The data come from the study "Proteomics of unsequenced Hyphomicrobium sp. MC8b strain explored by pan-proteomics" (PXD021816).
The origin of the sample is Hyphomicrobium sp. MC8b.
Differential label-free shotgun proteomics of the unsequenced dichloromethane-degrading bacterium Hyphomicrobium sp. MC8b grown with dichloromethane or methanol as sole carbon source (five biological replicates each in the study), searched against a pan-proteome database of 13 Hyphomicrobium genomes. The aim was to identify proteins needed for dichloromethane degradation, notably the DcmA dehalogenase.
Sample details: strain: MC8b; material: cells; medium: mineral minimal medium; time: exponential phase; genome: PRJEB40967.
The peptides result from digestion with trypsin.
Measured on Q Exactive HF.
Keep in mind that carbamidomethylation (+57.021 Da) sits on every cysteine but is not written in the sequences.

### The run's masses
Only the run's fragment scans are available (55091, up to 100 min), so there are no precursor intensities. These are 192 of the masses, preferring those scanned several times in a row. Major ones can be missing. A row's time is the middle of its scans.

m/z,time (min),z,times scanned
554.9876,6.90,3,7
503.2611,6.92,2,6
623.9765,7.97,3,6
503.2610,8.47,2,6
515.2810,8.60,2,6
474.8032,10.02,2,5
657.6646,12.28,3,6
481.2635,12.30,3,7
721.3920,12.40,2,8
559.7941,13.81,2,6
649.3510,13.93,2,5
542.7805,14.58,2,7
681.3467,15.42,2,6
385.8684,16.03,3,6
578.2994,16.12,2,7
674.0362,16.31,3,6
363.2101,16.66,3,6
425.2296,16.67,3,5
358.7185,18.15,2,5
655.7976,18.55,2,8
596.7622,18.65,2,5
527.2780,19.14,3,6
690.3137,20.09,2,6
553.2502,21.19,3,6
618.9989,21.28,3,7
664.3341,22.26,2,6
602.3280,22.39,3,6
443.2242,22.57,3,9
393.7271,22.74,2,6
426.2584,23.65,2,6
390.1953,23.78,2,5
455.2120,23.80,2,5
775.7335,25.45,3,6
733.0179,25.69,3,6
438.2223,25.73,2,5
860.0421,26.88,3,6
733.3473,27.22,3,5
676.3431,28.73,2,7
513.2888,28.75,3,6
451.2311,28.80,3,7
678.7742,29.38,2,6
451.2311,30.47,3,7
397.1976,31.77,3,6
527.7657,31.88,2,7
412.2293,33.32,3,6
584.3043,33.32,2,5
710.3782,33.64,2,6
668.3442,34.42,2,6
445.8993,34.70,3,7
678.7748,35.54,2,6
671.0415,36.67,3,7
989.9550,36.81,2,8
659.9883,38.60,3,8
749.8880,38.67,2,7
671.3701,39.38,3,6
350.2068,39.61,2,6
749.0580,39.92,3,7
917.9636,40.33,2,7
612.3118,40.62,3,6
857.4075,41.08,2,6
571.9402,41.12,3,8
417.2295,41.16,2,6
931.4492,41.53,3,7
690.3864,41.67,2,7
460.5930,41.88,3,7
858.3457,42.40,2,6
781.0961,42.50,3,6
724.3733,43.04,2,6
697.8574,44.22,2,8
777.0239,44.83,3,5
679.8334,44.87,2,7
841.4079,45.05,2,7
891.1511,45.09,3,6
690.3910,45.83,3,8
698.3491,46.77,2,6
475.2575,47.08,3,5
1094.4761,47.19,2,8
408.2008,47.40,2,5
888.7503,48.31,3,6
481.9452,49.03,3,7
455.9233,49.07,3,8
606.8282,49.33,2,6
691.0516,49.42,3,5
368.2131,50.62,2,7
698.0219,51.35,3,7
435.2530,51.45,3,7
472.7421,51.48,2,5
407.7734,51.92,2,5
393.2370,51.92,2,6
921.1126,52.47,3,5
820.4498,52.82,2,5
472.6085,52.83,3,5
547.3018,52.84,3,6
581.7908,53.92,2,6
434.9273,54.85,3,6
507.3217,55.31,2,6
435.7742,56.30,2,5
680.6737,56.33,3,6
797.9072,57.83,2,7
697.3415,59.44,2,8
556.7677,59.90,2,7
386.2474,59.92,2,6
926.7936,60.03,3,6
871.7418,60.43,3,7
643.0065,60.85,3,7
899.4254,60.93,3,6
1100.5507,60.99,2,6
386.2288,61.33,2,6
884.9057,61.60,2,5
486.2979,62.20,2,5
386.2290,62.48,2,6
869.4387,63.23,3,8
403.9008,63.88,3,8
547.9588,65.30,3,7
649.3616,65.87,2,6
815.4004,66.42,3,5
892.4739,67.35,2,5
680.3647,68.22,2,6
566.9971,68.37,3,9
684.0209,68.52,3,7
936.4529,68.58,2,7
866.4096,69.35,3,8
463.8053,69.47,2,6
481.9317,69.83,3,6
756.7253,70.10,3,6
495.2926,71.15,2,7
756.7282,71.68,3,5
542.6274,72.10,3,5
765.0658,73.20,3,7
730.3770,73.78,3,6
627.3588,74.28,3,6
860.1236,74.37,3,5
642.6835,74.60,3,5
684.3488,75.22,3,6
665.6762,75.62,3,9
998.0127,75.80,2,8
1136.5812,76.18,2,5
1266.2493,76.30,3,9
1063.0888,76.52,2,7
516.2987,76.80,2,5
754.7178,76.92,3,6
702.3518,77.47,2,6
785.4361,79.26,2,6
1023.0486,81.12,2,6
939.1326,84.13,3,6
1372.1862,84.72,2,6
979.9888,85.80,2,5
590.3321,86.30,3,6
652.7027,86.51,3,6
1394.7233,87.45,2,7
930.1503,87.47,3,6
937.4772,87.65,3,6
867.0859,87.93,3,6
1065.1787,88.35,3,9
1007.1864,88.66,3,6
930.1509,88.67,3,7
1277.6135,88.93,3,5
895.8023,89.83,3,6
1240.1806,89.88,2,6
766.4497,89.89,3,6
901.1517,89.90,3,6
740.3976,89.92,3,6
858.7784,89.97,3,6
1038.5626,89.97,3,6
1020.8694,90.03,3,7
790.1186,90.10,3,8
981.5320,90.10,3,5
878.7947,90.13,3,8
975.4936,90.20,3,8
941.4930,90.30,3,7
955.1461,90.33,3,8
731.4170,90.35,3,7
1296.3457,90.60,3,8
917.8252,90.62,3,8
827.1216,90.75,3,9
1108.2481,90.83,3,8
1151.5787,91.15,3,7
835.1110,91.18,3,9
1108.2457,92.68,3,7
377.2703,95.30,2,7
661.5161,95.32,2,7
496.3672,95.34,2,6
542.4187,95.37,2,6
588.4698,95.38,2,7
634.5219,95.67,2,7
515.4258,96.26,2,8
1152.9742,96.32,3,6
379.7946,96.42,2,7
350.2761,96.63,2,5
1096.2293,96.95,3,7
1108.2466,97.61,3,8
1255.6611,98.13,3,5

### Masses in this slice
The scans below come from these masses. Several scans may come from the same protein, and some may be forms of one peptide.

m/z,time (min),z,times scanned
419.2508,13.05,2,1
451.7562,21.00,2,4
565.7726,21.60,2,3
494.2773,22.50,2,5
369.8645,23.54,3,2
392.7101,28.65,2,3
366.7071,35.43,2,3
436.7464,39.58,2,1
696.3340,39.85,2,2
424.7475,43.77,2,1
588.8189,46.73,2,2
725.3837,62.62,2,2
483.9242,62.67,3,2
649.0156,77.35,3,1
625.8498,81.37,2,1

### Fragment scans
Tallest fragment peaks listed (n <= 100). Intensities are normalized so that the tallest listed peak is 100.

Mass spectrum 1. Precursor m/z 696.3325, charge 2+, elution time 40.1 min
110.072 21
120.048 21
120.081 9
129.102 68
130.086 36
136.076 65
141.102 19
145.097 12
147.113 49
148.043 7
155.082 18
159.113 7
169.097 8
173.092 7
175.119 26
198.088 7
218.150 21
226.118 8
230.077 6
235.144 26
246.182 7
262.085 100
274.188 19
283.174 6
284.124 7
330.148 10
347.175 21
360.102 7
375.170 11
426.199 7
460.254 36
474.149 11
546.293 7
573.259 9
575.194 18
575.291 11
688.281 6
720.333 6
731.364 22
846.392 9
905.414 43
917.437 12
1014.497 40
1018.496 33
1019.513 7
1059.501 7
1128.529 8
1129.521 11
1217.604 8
Assignment: unassigned

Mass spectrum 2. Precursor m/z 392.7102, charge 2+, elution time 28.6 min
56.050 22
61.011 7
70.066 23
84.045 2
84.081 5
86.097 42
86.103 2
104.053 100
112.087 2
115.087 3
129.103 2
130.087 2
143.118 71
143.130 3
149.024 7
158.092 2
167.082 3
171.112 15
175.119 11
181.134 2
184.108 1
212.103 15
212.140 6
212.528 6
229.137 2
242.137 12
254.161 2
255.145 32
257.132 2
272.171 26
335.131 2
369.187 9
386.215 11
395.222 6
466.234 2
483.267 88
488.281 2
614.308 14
Assignment: GLMPNPR
Confidence in the match: confident
Alternative assignments: none found
Identified fragments: Imm-P at 70.066; Imm-L/I at 86.097; Imm-M at 104.053; Imm-R-NH3 at 112.087; a2+ at 143.118; y1-NH3+ at 158.092; b2+ at 171.112; y1+ at 175.119; int PN-CO at 184.108; int PN at 212.103; y4++ at 242.137; y2-H2O+ at 254.161; y2-NH3+ at 255.145; y2+ at 272.171; y3-NH3+ at 369.187; y3+ at 386.215; y4-NH3+ at 466.234; y4+ at 483.267; y5+ at 614.308

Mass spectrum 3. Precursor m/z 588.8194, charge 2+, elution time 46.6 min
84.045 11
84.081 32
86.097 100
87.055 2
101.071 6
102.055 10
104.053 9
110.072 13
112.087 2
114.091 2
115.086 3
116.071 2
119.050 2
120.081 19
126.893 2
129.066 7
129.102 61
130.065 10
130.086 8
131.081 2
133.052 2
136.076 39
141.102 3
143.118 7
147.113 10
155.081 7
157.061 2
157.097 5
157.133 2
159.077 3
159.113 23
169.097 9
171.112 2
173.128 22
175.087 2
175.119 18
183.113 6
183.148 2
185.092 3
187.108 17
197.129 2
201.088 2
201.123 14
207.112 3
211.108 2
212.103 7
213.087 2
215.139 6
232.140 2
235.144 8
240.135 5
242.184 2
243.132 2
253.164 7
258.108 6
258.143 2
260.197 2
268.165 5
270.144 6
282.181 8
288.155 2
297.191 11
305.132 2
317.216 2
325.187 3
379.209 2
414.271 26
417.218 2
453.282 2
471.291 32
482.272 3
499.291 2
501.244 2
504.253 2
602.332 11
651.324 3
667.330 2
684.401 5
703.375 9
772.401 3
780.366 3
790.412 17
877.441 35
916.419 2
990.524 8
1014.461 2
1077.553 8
Assignment: VSLSSTMGPGLK
Confidence in the match: confident
Alternative assignments: none found
Identified fragments: Imm-K-NH3 at 84.081; Imm-L/I at 86.097; Imm-M at 104.053; y1-H2O+ at 129.102; y1-NH3+ at 130.086; int GL-CO at 143.118; y1+ at 147.113; int GP at 155.081; a2+ at 159.113; b2-H2O+ at 169.097; int GL at 171.112; int SL-CO at 173.128; int SL-H2O at 183.113; b2+ at 187.108; int SL at 201.123; int GPG at 212.103; y2-H2O+ at 242.184; y2+ at 260.197; int PGL at 268.165; int SLS-H2O at 270.144; b3-H2O+ at 282.181; int SLS at 288.155; y3+ at 317.216; int GPGL at 325.187; y4+ at 414.271; y5+ at 471.291; y6+ at 602.332; y7+ at 703.375; y8-H2O+ at 772.401; y8+ at 790.412; y9+ at 877.441; y10+ at 990.524; y11+ at 1077.553

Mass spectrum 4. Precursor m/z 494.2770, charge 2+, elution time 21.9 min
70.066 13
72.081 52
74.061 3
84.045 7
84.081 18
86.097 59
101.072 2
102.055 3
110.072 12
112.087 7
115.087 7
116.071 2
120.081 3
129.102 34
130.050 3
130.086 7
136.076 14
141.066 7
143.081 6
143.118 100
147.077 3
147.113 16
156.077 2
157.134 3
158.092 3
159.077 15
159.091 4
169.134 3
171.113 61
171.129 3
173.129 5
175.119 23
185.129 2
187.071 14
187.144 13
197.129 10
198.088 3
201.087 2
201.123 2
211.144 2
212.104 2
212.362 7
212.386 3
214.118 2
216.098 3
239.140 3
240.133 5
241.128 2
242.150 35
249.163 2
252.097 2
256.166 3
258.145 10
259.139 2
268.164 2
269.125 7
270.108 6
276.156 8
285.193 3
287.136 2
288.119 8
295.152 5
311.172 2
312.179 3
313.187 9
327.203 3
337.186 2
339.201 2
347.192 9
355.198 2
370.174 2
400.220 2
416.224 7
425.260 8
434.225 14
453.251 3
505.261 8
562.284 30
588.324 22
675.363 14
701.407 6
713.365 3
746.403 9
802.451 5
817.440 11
Assignment: (ac)-AKAQISAEK
Confidence in the match: fairly confident
Alternative assignments: AK(ac)AQISAEK, doubtful
Localization is not certain.
Identified fragments (best match): Imm-E-H2O at 84.045; Imm-K-NH3 at 84.081; Imm-L/I at 86.097; Imm-Q at 101.072; Imm-E at 102.055; y1-H2O+ at 129.102; y1-NH3+ at 130.086; y1+ at 147.113; b2+ at 242.150; y2-H2O+ at 258.145; int SAE-H2O at 270.108; y2+ at 276.156; a3+ at 285.193; int SAE at 288.119; b6-H2O++ at 312.179; b3+ at 313.187; y3+ at 347.192; int AQIS at 400.220; y4+ at 434.225; y6+ at 675.363; y7+ at 746.403

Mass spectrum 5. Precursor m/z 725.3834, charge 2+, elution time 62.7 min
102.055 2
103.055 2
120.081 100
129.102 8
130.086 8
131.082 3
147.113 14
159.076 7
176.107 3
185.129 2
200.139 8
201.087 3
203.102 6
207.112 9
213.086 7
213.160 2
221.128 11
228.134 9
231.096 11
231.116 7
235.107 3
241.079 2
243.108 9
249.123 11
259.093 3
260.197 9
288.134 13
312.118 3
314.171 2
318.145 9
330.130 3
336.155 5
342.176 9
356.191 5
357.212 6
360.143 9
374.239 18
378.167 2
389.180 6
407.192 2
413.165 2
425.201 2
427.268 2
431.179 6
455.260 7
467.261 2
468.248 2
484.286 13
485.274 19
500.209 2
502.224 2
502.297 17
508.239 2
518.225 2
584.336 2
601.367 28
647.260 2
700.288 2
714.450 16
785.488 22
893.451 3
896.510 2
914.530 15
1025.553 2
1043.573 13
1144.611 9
Assignment: ASFTEEALVQNIK
Confidence in the match: confident
Alternative assignments: none found
Identified fragments: Imm-E at 102.055; Imm-F at 120.081; y1-H2O+ at 129.102; y1-NH3+ at 130.086; a2+ at 131.082; y1+ at 147.113; b2+ at 159.076; int AL at 185.129; int VQ-CO at 200.139; int EA at 201.087; int TE-CO at 203.102; int SF-CO at 207.112; int TE-H2O at 213.086; int LV at 213.160; int FT-CO at 221.128; int VQ at 228.134; int TE at 231.096; int SF at 235.107; int QN at 243.108; int FT at 249.123; int EE at 259.093; y2+ at 260.197; b3-H2O+ at 288.134; int EEA-H2O at 312.118; int EAL at 314.171; int SFT-H2O at 318.145; int EEA at 330.130; int SFT at 336.155; int VQN at 342.176; int QNI at 356.191; y3-NH3+ at 357.212; int TEE at 360.143; y3+ at 374.239; int FTE at 378.167; b4-H2O+ at 389.180; b4+ at 407.192; int TEEA at 431.179; int LVQN at 455.260; y4-H2O+ at 484.286; y4-NH3+ at 485.274; y4+ at 502.297; b5-H2O+ at 518.225; y5-NH3+ at 584.336; y5+ at 601.367; b6-H2O+ at 647.260; y6+ at 714.450; y7+ at 785.488; y8+ at 914.530; y9-H2O+ at 1025.553; y9+ at 1043.573; y10+ at 1144.611

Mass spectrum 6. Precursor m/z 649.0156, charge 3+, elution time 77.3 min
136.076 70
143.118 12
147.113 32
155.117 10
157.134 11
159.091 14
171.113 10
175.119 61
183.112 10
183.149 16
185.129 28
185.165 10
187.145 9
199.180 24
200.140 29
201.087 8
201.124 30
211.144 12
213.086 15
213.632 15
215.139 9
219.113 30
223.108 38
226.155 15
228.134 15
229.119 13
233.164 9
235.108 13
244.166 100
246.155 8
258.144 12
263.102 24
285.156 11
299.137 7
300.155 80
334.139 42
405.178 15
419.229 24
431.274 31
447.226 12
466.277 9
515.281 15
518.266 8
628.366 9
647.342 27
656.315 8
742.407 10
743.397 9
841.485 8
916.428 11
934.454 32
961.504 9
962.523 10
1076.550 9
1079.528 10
Assignment: AKFDETIEVAVNLGVDPK
Confidence in the match: fairly confident
Alternative assignments: none found
Identified fragments: y1+ at 147.113; b2-NH3+ at 183.112; b2+ at 200.140; b4-NH3++ at 223.108; y2-H2O+ at 226.155; y2+ at 244.166; y5++ at 258.144; int AVN at 285.156; int EVA at 300.155; y5+ at 515.281; y6+ at 628.366; y7+ at 742.407; y8+ at 841.485; b8-H2O+ at 916.428; b8+ at 934.454

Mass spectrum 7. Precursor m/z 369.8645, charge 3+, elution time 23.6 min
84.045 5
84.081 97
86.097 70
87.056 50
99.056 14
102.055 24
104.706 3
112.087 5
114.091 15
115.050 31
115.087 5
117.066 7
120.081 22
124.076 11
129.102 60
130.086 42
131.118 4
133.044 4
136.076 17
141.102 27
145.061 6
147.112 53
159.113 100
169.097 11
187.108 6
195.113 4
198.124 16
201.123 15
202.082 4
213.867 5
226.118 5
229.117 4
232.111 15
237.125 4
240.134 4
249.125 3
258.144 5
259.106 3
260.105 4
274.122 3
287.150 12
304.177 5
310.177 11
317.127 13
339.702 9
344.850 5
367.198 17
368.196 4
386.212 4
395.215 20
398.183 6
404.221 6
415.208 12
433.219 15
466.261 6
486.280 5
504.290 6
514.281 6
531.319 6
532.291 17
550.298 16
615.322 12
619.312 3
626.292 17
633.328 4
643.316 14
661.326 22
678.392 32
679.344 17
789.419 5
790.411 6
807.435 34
Assignment: GGSVEFRVEK
Confidence in the match: confident
Alternative assignments: none found
Identified fragments: Imm-E-H2O at 84.045; Imm-K-NH3 at 84.081; a2+ at 87.056; Imm-E at 102.055; Imm-R-NH3 at 112.087; b2+ at 115.050; Imm-F at 120.081; y1-H2O+ at 129.102; y1-NH3+ at 130.086; y1+ at 147.112; b3+ at 202.082; y2-H2O+ at 258.144; y5++ at 339.702; y6-H2O++ at 395.215; y6++ at 404.221; int EFR-H2O at 415.208; int EFR at 433.219; y4+ at 531.319; int VEFR at 532.291; y5+ at 678.392; y6-H2O+ at 789.419; y6-NH3+ at 790.411; y6+ at 807.435

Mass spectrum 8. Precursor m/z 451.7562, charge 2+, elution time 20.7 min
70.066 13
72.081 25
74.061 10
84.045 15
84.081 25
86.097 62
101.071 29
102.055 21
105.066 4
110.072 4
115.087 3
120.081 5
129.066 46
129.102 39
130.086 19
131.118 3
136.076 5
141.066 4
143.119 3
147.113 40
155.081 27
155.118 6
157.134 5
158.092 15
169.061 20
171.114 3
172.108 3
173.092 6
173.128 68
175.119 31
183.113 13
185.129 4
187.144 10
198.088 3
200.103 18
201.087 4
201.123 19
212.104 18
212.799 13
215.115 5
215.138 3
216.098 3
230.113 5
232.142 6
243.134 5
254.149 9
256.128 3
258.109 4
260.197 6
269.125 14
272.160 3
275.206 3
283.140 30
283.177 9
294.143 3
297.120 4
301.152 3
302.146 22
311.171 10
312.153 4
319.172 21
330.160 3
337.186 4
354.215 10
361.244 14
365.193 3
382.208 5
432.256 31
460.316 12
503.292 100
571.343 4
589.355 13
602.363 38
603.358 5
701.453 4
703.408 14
Assignment: AGATVAISGR
Confidence in the match: confident
Alternative assignments: none found
Identified fragments: Imm-V at 72.081; Imm-T at 74.061; Imm-L/I at 86.097; a2+ at 101.071; b2+ at 129.066; int VA-CO at 143.119; int AT-H2O at 155.081; int AI-CO at 157.134; y1-NH3+ at 158.092; int VA at 171.114; a3+ at 172.108; int AT at 173.092; int TV-CO at 173.128; y1+ at 175.119; int TV-H2O at 183.113; int AI at 185.129; b3+ at 200.103; int TV at 201.123; int GAT-H2O at 212.104; y2-NH3+ at 215.115; int GAT at 230.113; y2+ at 232.142; int ATV-H2O at 254.149; int ATV at 272.160; b4-H2O+ at 283.140; b4+ at 301.152; y3-NH3+ at 302.146; y3+ at 319.172; b5-H2O+ at 382.208; y4+ at 432.256; y5+ at 503.292; y6+ at 602.363; y7+ at 703.408

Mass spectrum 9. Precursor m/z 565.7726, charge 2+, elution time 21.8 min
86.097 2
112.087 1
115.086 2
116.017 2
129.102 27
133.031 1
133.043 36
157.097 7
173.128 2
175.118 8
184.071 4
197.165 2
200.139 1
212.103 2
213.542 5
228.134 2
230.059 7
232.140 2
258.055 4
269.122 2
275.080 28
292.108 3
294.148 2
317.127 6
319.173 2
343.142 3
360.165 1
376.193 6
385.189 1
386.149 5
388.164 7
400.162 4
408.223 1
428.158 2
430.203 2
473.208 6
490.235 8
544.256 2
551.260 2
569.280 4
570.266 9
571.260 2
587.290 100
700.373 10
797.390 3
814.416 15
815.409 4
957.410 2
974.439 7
Assignment: GVCNLPNGSGR
Confidence in the match: confident
Alternative assignments: none found
Identified fragments: Imm-L/I at 86.097; Imm-R-NH3 at 112.087; a2+ at 129.102; Imm-C(cam) at 133.043; b2+ at 157.097; y1+ at 175.118; int NL-CO at 200.139; int PN at 212.103; int NL at 228.134; y2+ at 232.140; int PNG at 269.122; int CN at 275.080; y6++ at 294.148; b3+ at 317.127; y3+ at 319.173; y4+ at 376.193; int CNL at 388.164; y5-NH3+ at 473.208; y5+ at 490.235; b5+ at 544.256; y6-H2O+ at 569.280; y6-NH3+ at 570.266; y6+ at 587.290; y7+ at 700.373; y8-NH3+ at 797.390; y8+ at 814.416; y9-NH3+ at 957.410; y9+ at 974.439

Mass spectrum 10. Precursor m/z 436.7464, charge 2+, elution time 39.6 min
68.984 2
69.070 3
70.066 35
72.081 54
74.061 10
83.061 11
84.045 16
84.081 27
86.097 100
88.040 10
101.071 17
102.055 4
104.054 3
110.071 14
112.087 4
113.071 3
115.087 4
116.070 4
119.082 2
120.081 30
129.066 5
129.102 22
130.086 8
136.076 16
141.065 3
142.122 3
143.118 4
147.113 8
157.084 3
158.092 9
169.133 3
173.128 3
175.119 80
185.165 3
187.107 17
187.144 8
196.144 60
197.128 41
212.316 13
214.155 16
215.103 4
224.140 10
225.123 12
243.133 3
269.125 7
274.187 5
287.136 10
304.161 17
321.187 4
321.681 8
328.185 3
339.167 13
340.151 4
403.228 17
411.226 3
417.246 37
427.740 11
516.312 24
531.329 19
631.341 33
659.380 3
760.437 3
Assignment: unassigned

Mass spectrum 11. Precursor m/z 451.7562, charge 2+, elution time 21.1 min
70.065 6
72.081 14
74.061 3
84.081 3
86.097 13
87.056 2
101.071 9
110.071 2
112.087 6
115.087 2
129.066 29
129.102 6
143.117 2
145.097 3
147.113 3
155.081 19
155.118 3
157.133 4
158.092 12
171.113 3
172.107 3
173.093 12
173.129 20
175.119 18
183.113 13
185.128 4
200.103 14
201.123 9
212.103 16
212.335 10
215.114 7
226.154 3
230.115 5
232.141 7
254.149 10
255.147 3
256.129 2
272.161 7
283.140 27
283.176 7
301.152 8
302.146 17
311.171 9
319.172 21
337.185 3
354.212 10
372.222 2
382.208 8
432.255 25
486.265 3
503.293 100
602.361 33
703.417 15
The same precursor as scan 8 and at about the same time. Recurring here: scan 8's b4+, y1+, y2+, y3+, y4+, y5+, y6+ and y7+.
Assignment: AGATVAISGR
Confidence in the match: confident
Alternative assignments: none found
Identified fragments: Imm-V at 72.081; Imm-T at 74.061; Imm-L/I at 86.097; a2+ at 101.071; Imm-R-NH3 at 112.087; b2+ at 129.066; int VA-CO at 143.117; int AT-CO at 145.097; int AT-H2O at 155.081; int AI-CO at 157.133; y1-NH3+ at 158.092; int VA at 171.113; a3+ at 172.107; int AT at 173.093; int TV-CO at 173.129; y1+ at 175.119; int TV-H2O at 183.113; int AI at 185.128; b3+ at 200.103; int TV at 201.123; int GAT-H2O at 212.103; y2-NH3+ at 215.114; int GAT at 230.115; y2+ at 232.141; int ATV-H2O at 254.149; int ATV at 272.161; b4-H2O+ at 283.140; b4+ at 301.152; y3-NH3+ at 302.146; y3+ at 319.172; b5-H2O+ at 382.208; y4+ at 432.255; y5-NH3+ at 486.265; y5+ at 503.293; y6+ at 602.361; y7+ at 703.417

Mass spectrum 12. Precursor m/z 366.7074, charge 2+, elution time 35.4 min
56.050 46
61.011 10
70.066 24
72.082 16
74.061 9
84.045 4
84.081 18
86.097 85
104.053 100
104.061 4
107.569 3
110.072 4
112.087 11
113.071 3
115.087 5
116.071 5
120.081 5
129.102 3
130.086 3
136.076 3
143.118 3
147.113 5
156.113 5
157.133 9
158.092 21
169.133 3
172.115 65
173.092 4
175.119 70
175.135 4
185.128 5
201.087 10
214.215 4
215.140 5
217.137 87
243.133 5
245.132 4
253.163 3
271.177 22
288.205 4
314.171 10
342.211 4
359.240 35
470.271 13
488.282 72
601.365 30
Assignment: no confident match

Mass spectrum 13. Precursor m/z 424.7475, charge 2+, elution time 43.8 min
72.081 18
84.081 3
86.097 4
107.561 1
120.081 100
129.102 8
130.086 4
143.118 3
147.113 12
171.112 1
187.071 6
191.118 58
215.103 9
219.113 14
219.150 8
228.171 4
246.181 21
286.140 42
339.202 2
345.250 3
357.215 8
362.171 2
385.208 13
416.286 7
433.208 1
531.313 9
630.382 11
Assignment: AFVDAVVK
Confidence in the match: confident
Alternative assignments: none found
Identified fragments: Imm-V at 72.081; Imm-K-NH3 at 84.081; Imm-F at 120.081; y1-H2O+ at 129.102; y1-NH3+ at 130.086; int AV-CO at 143.118; y1+ at 147.113; int AV at 171.112; int DA at 187.071; a2+ at 191.118; int VD at 215.103; b2+ at 219.113; y2-H2O+ at 228.171; y2+ at 246.181; int VDA at 286.140; y3+ at 345.250; int FVD at 362.171; int VDAV at 385.208; y4+ at 416.286; b4+ at 433.208; y5+ at 531.313; y6+ at 630.382

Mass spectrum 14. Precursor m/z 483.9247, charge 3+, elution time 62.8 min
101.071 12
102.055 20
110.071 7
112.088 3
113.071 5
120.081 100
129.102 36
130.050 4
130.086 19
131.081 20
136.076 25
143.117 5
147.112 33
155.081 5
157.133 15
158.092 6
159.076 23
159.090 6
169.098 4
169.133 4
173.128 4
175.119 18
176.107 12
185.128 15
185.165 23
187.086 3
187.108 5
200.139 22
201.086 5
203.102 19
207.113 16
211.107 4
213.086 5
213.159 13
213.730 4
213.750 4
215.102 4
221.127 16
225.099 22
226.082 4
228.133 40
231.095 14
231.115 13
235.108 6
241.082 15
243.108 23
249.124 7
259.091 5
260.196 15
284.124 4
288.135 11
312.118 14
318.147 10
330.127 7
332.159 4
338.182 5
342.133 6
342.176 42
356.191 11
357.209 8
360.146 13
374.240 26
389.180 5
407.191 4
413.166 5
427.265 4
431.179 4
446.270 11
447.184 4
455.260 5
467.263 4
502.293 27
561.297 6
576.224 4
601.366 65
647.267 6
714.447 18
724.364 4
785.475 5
Same neutral mass as scan 5, in a different charge state and at about the same time. Recurring here: that scan's b4+, y1+, y2+, y3+, y4+, y5+, y6+ and y7+.
Assignment: ASFTEEALVQNIK
Confidence in the match: confident
Alternative assignments: none found
Identified fragments: Imm-Q at 101.071; Imm-E at 102.055; Imm-F at 120.081; y1-H2O+ at 129.102; y1-NH3+ at 130.086; a2+ at 131.081; y1+ at 147.112; b2+ at 159.076; y2+ at 260.196; b3-H2O+ at 288.135; int EEA-H2O at 312.118; int EEA at 330.127; int VQN at 342.176; int QNI at 356.191; y3-NH3+ at 357.209; y3+ at 374.240; b4-H2O+ at 389.180; b4+ at 407.191; int TEEA at 431.179; int LVQN at 455.260; y4+ at 502.293; y5+ at 601.366; b6-H2O+ at 647.267; y6+ at 714.447; y7+ at 785.475

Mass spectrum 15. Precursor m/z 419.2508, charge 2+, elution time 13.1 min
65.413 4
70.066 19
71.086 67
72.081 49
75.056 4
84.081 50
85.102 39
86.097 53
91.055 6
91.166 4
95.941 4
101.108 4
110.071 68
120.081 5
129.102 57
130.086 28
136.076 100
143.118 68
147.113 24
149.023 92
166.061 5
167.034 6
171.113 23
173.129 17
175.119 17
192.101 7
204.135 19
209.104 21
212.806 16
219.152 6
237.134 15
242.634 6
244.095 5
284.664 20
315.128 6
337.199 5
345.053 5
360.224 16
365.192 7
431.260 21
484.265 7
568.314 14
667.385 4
Assignment: GIVHAGVGK
Confidence in the match: confident
Alternative assignments: none found
Identified fragments: Imm-V at 72.081; Imm-K-NH3 at 84.081; Imm-L/I at 86.097; Imm-K at 101.108; Imm-H at 110.071; y1-H2O+ at 129.102; y1-NH3+ at 130.086; a2+ at 143.118; y1+ at 147.113; b2+ at 171.113; y2+ at 204.135; int HA at 209.104; int VH at 237.134; y6++ at 284.664; y4+ at 360.224; int VHAG at 365.192; y5+ at 431.260; y6+ at 568.314; y7+ at 667.385

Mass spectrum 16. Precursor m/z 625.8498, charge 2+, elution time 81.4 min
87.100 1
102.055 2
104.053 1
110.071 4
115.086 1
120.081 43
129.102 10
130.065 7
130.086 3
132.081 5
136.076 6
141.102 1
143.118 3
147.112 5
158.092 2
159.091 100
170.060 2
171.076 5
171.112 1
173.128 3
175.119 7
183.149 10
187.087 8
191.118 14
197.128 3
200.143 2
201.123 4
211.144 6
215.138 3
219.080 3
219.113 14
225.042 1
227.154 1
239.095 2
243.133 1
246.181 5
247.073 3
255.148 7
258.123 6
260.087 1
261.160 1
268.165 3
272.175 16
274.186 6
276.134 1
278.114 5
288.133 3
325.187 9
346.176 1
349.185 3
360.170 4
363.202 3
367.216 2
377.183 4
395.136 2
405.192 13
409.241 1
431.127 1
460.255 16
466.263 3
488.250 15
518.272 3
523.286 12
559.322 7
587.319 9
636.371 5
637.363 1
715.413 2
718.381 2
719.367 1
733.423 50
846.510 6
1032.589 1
Assignment: FAWIPLGGYVK
Confidence in the match: confident
Alternative assignments: none found
Identified fragments: Imm-F at 120.081; y1-H2O+ at 129.102; y1-NH3+ at 130.086; Imm-Y at 136.076; int LG-CO at 143.118; y1+ at 147.112; Imm-W at 159.091; int LG at 171.112; int IP-CO at 183.149; a2+ at 191.118; int IP at 211.144; b2+ at 219.113; y2+ at 246.181; int AW at 258.123; int PLG at 268.165; int GGY at 278.114; int PLGG at 325.187; y7++ at 367.216; int GGYV at 377.183; b3+ at 405.192; y3+ at 409.241; y4+ at 466.263; int PLGGY at 488.250; b4+ at 518.272; y5+ at 523.286; int PLGGYV at 587.319; y6+ at 636.371; y7+ at 733.423; y8+ at 846.510; y9+ at 1032.589

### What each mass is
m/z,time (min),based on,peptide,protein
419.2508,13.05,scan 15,GIVHAGVGK,rplA
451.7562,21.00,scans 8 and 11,AGATVAISGR,-
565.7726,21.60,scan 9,GVCNLPNGSGR,rplA
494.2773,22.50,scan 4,(ac)-AKAQISAEK (site uncertain),rplA
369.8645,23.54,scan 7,GGSVEFRVEK,rplA
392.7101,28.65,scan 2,GLMPNPR,rplA
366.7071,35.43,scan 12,unknown,-
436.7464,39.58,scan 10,unknown,-
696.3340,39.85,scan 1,unknown,-
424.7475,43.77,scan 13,AFVDAVVK,rplA
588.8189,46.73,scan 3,VSLSSTMGPGLK,rplA
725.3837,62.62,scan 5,ASFTEEALVQNIK,rplA
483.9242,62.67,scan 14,ASFTEEALVQNIK,rplA
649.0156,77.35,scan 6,AKFDETIEVAVNLGVDPK,rplA
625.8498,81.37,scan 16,FAWIPLGGYVK,Zinc metalloprotease (A0A1I7NFW4)

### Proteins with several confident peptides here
- Scans 2, 3, 4, 5, 6, 7, 9, 13, 14 and 15: 9 peptides of Large ribosomal subunit protein uL1 (rplA, A0A1I7ND19, Hyphomicrobium facile). These scans cover residues 2-10, 50-67, 75-85, 149-155, 172-181, 183-212 and 226-237 of its 249 residues.